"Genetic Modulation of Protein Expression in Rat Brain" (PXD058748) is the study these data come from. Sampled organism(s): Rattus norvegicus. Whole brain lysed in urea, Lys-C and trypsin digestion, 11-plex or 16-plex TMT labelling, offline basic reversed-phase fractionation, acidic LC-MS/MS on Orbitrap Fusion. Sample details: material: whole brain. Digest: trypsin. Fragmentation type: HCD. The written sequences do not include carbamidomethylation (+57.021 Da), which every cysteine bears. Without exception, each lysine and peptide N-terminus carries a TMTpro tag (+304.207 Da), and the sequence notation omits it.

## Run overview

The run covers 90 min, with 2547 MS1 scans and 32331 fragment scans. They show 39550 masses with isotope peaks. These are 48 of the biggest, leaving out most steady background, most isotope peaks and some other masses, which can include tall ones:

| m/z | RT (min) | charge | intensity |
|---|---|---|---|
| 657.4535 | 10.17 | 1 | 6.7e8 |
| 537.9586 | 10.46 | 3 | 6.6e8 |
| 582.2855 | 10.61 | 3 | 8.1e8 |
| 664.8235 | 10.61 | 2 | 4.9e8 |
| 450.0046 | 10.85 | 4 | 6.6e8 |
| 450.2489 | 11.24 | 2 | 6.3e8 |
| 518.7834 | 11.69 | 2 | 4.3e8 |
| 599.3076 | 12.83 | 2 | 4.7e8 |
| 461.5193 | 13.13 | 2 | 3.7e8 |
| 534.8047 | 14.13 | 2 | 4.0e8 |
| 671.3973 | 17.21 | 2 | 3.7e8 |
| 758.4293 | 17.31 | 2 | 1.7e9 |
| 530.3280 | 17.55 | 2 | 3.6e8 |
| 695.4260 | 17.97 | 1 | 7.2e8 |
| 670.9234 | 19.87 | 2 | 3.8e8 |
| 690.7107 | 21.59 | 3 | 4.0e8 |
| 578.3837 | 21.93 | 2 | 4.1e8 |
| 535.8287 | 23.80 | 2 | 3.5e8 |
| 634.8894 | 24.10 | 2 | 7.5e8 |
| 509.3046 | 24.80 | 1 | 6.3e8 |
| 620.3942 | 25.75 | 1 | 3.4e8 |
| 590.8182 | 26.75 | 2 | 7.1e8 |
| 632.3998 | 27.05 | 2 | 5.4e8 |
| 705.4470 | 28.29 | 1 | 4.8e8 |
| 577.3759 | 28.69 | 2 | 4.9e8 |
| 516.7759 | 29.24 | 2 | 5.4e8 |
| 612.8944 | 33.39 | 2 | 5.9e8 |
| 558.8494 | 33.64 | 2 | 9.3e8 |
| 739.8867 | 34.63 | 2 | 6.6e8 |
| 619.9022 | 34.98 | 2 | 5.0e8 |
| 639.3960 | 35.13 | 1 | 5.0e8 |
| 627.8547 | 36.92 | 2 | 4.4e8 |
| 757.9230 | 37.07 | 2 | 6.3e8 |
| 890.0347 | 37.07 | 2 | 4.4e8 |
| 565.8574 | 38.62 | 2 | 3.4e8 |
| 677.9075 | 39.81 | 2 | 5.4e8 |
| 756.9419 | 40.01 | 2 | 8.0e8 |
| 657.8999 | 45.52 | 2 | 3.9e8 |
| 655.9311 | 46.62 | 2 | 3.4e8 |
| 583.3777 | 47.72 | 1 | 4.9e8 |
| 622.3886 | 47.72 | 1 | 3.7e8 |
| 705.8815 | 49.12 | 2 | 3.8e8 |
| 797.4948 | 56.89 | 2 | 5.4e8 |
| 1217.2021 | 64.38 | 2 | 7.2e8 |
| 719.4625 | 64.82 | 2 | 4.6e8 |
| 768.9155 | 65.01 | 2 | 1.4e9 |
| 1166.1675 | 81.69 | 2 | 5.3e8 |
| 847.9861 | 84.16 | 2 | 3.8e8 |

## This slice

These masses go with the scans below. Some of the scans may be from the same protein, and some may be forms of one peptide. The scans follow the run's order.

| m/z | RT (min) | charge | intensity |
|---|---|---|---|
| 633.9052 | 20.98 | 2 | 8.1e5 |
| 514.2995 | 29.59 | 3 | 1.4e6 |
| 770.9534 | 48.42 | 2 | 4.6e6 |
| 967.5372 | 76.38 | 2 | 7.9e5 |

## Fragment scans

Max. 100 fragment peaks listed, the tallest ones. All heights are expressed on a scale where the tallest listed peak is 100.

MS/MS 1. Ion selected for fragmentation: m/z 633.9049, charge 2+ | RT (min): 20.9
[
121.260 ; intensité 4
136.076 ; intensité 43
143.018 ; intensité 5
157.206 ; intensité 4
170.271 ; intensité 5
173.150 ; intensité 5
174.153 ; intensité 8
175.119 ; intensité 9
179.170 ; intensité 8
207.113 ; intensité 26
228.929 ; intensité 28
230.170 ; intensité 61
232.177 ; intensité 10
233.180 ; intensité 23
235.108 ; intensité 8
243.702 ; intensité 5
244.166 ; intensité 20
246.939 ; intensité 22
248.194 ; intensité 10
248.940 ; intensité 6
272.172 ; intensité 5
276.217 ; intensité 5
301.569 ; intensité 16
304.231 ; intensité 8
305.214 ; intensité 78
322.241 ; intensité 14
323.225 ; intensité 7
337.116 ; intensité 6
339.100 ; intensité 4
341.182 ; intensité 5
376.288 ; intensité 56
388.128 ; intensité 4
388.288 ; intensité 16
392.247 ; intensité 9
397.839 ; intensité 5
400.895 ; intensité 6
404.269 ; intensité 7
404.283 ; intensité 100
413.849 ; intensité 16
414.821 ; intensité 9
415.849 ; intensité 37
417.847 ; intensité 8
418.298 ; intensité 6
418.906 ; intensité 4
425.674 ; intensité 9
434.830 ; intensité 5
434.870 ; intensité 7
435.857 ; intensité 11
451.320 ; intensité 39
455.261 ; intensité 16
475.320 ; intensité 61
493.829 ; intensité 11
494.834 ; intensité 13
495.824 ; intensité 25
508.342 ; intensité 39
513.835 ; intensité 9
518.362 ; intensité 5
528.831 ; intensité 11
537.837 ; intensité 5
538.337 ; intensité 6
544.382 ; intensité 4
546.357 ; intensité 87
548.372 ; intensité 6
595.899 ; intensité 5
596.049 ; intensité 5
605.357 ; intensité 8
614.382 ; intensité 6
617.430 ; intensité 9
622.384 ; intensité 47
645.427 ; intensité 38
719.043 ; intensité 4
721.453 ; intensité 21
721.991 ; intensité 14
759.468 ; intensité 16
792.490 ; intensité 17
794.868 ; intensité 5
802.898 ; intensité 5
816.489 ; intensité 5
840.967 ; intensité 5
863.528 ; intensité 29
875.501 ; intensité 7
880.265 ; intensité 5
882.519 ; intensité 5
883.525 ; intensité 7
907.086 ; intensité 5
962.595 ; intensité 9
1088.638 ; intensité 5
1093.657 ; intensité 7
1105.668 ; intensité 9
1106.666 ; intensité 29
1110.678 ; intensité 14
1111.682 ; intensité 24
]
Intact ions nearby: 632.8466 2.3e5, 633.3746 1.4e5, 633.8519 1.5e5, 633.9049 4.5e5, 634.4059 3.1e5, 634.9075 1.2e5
Assignment: VAAVNGK
How sure: 0.99
From: Neural cell adhesion molecule 2 (Ncam2, Q6RKB3)
Matched peaks:
305.21 → tag ion
376.29 → a1
404.28 → b1
451.32 → y1
475.32 → b2
508.34 → y2
518.36 → a3
546.36 → b3
605.36 → y3-17
617.43 → a4
622.38 → y3
645.43 → b4
721.45 → y4
759.47 → b5
792.49 → y5
816.49 → b6
863.53 → y6

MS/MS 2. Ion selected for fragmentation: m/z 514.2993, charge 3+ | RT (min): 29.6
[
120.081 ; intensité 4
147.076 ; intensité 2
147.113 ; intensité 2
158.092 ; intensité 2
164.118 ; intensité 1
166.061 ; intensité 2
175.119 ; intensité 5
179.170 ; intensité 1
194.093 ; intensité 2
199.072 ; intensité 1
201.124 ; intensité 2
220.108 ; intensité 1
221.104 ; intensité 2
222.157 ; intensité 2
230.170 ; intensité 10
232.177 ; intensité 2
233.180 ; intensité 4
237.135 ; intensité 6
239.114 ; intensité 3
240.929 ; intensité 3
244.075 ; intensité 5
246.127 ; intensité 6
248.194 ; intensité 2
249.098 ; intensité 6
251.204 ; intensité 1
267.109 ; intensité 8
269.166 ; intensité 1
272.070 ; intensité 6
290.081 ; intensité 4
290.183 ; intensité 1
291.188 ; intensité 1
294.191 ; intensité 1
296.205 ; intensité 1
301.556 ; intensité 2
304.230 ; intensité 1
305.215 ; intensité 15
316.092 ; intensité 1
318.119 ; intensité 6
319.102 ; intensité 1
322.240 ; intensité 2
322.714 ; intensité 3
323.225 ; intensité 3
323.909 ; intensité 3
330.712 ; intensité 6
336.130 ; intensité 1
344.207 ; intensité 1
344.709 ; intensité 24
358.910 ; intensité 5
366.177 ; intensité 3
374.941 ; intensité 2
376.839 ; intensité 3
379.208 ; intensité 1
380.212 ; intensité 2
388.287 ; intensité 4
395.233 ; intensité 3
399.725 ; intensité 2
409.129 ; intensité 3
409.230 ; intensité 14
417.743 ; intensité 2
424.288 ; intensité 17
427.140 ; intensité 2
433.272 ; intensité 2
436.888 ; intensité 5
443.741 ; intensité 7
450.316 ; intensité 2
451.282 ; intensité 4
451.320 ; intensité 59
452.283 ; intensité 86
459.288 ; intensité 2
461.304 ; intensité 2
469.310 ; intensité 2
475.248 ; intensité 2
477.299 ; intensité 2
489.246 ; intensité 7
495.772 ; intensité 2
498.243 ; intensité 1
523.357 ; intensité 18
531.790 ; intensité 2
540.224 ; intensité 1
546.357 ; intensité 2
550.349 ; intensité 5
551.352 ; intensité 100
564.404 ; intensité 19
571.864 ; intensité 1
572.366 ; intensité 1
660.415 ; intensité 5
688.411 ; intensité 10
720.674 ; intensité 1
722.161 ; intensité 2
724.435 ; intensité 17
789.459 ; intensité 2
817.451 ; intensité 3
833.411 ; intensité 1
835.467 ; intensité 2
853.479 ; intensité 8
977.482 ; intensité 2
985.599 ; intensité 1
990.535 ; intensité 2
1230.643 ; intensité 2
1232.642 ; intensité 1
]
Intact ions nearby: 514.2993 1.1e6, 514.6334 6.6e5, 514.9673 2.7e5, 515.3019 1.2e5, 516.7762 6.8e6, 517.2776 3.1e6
Assignment: FVHECIK
How sure: 0.99
From: GPI inositol-deacylase (Pgap1, Q765A7)
Matched peaks:
120.08 → imm. F
237.14 → internal VH
239.11 → internal HE-28
249.10 → internal HE-18
267.11 → internal HE
272.07 → internal EC-18
290.08 → internal EC
305.22 → tag ion
344.71 → b3^2+
366.18 → internal VHE
409.13 → internal HEC-18
409.23 → b4^2+
424.29 → a1
427.14 → internal HEC
451.32 → y1
452.28 → b1
489.25 → b5^2+
495.77 → y5^2+
523.36 → a2
540.22 → internal HECI
551.35 → b2
564.40 → y2
660.42 → a3
688.41 → b3
724.44 → y3
789.46 → a4
817.45 → b4
835.47 → y4-18
853.48 → y4
977.48 → b5
990.54 → y5

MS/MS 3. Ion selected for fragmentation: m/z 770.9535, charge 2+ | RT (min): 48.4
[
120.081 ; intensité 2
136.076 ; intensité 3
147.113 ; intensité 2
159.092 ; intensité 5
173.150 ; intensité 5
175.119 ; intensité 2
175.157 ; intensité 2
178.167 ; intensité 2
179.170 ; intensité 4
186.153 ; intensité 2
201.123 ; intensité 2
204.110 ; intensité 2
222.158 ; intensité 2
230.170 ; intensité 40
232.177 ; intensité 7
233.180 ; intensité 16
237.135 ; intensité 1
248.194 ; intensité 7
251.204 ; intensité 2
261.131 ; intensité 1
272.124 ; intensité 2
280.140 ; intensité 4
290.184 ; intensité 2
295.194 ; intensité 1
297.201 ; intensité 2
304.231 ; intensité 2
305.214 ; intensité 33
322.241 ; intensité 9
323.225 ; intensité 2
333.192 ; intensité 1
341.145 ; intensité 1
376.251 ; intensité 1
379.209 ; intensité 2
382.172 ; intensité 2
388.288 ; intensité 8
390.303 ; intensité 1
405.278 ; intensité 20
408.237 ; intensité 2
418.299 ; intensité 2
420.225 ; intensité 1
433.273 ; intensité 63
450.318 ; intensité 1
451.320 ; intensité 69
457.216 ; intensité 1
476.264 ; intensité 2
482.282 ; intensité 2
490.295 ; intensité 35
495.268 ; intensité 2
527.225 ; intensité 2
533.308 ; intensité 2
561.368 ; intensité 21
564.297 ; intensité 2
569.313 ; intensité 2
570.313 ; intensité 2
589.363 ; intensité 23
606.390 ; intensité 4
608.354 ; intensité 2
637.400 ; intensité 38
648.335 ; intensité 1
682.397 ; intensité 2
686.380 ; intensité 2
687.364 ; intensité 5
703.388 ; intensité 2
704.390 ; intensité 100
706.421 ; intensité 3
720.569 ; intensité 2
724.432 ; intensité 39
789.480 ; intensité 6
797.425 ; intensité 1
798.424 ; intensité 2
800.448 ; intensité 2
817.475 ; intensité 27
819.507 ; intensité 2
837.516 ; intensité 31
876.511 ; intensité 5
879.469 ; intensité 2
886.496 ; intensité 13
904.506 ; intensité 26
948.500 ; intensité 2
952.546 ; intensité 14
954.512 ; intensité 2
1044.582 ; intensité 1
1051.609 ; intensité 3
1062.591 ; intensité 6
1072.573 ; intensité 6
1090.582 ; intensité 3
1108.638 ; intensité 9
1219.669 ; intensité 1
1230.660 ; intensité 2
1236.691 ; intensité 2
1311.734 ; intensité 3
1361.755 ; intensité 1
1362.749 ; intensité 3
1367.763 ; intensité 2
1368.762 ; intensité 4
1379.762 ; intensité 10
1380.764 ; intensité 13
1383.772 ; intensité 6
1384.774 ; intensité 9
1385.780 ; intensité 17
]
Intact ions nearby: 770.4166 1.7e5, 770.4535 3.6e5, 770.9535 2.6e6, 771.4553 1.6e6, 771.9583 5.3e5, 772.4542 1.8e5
Assignment: QGVDLSWK
How sure: 0.99
From: GPI inositol-deacylase (Pgap1, Q765A7)
Matched peaks:
159.09 → imm. W
201.12 → internal LS
272.12 → internal GVD
305.21 → tag ion
405.28 → a1
433.27 → b1
451.32 → y1
490.30 → b2
561.37 → a3
589.36 → b3
637.40 → y2
686.38 → b4-18
687.36 → b4-17
704.39 → b4
706.42 → y3-18
724.43 → y3
789.48 → a5
800.45 → b5-17
817.48 → b5
819.51 → y4-18
837.52 → y4
876.51 → a6
886.50 → b6-18
904.51 → b6
952.55 → y5
1051.61 → y6
1062.59 → a7
1072.57 → b7-18
1090.58 → b7
1108.64 → y7

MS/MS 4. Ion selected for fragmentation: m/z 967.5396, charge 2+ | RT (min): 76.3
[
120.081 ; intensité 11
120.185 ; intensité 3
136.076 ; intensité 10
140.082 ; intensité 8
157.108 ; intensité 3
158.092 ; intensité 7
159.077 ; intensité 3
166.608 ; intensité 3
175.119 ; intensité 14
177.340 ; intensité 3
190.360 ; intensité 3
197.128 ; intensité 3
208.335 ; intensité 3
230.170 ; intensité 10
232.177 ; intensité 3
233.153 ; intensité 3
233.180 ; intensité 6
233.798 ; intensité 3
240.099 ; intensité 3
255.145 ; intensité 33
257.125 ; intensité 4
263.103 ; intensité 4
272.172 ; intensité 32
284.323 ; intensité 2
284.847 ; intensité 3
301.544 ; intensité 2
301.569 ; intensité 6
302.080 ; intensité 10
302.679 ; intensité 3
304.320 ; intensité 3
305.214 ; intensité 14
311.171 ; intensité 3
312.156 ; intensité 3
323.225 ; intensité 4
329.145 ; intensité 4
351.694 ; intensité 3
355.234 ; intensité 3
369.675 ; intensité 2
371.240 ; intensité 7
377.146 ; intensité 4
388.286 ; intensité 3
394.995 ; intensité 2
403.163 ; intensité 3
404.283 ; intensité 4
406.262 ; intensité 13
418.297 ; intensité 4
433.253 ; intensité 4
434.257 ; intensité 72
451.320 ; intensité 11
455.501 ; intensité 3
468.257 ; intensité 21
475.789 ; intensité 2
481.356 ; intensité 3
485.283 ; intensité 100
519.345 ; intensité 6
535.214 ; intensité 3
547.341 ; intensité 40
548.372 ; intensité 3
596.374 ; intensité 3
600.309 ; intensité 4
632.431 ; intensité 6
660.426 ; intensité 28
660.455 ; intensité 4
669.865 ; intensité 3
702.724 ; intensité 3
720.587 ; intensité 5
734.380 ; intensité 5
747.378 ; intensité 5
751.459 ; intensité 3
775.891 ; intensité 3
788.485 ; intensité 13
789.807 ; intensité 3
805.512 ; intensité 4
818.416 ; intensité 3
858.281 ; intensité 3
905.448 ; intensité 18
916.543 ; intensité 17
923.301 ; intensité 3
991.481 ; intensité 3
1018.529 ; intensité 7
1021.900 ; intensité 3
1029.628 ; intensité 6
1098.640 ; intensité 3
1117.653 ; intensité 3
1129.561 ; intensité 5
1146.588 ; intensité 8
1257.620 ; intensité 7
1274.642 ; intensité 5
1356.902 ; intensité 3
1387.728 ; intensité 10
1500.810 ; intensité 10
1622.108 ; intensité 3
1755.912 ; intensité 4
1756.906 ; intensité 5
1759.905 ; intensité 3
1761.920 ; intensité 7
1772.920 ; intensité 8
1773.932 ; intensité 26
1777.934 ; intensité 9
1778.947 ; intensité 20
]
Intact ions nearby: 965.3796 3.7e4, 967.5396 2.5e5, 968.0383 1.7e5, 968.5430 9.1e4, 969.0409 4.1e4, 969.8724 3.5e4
Assignment: ELLQQISAFDNVPR
How sure: 0.99
From: Cell growth-regulating nucleolar protein (Lyar, Q6AYK5)
Matched peaks:
120.08 → imm. F
157.11 → y1-18
158.09 → y1-17
159.08 → internal SA
175.12 → y1
197.13 → internal VP
255.15 → y2-17
257.13 → internal QQ
263.10 → internal FD
272.17 → y2
305.21 → tag ion
311.17 → internal NVP
329.15 → internal DNV
355.23 → internal LLQ
371.24 → y3
377.15 → internal FDN
406.26 → a1
434.26 → b1
468.26 → y4-17
485.28 → y4
519.35 → a2
547.34 → b2
600.31 → y5
632.43 → a3
660.43 → b3
747.38 → y6
788.49 → b4
818.42 → y7
905.45 → y8
916.54 → b5
1018.53 → y9
1029.63 → b6
1098.64 → b7-18
1129.56 → y10-17
1146.59 → y10
1257.62 → y11-17
1274.64 → y11
1387.73 → y12
1500.81 → y13

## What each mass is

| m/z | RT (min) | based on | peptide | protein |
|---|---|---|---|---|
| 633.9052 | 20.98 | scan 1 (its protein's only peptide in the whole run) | VAAVNGK | Ncam2 (rests on one peptide) |
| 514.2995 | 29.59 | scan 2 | FVHECIK | Pgap1 |
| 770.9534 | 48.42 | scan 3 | QGVDLSWK | Pgap1 |
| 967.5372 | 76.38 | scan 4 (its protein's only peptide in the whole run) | ELLQQISAFDNVPR | Lyar (rests on one peptide) |

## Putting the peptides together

- Scans 2 and 3: 2 peptides of GPI inositol-deacylase (Pgap1, Q765A7). These scans cover residues 146-152 and 409-416 of its 922 residues.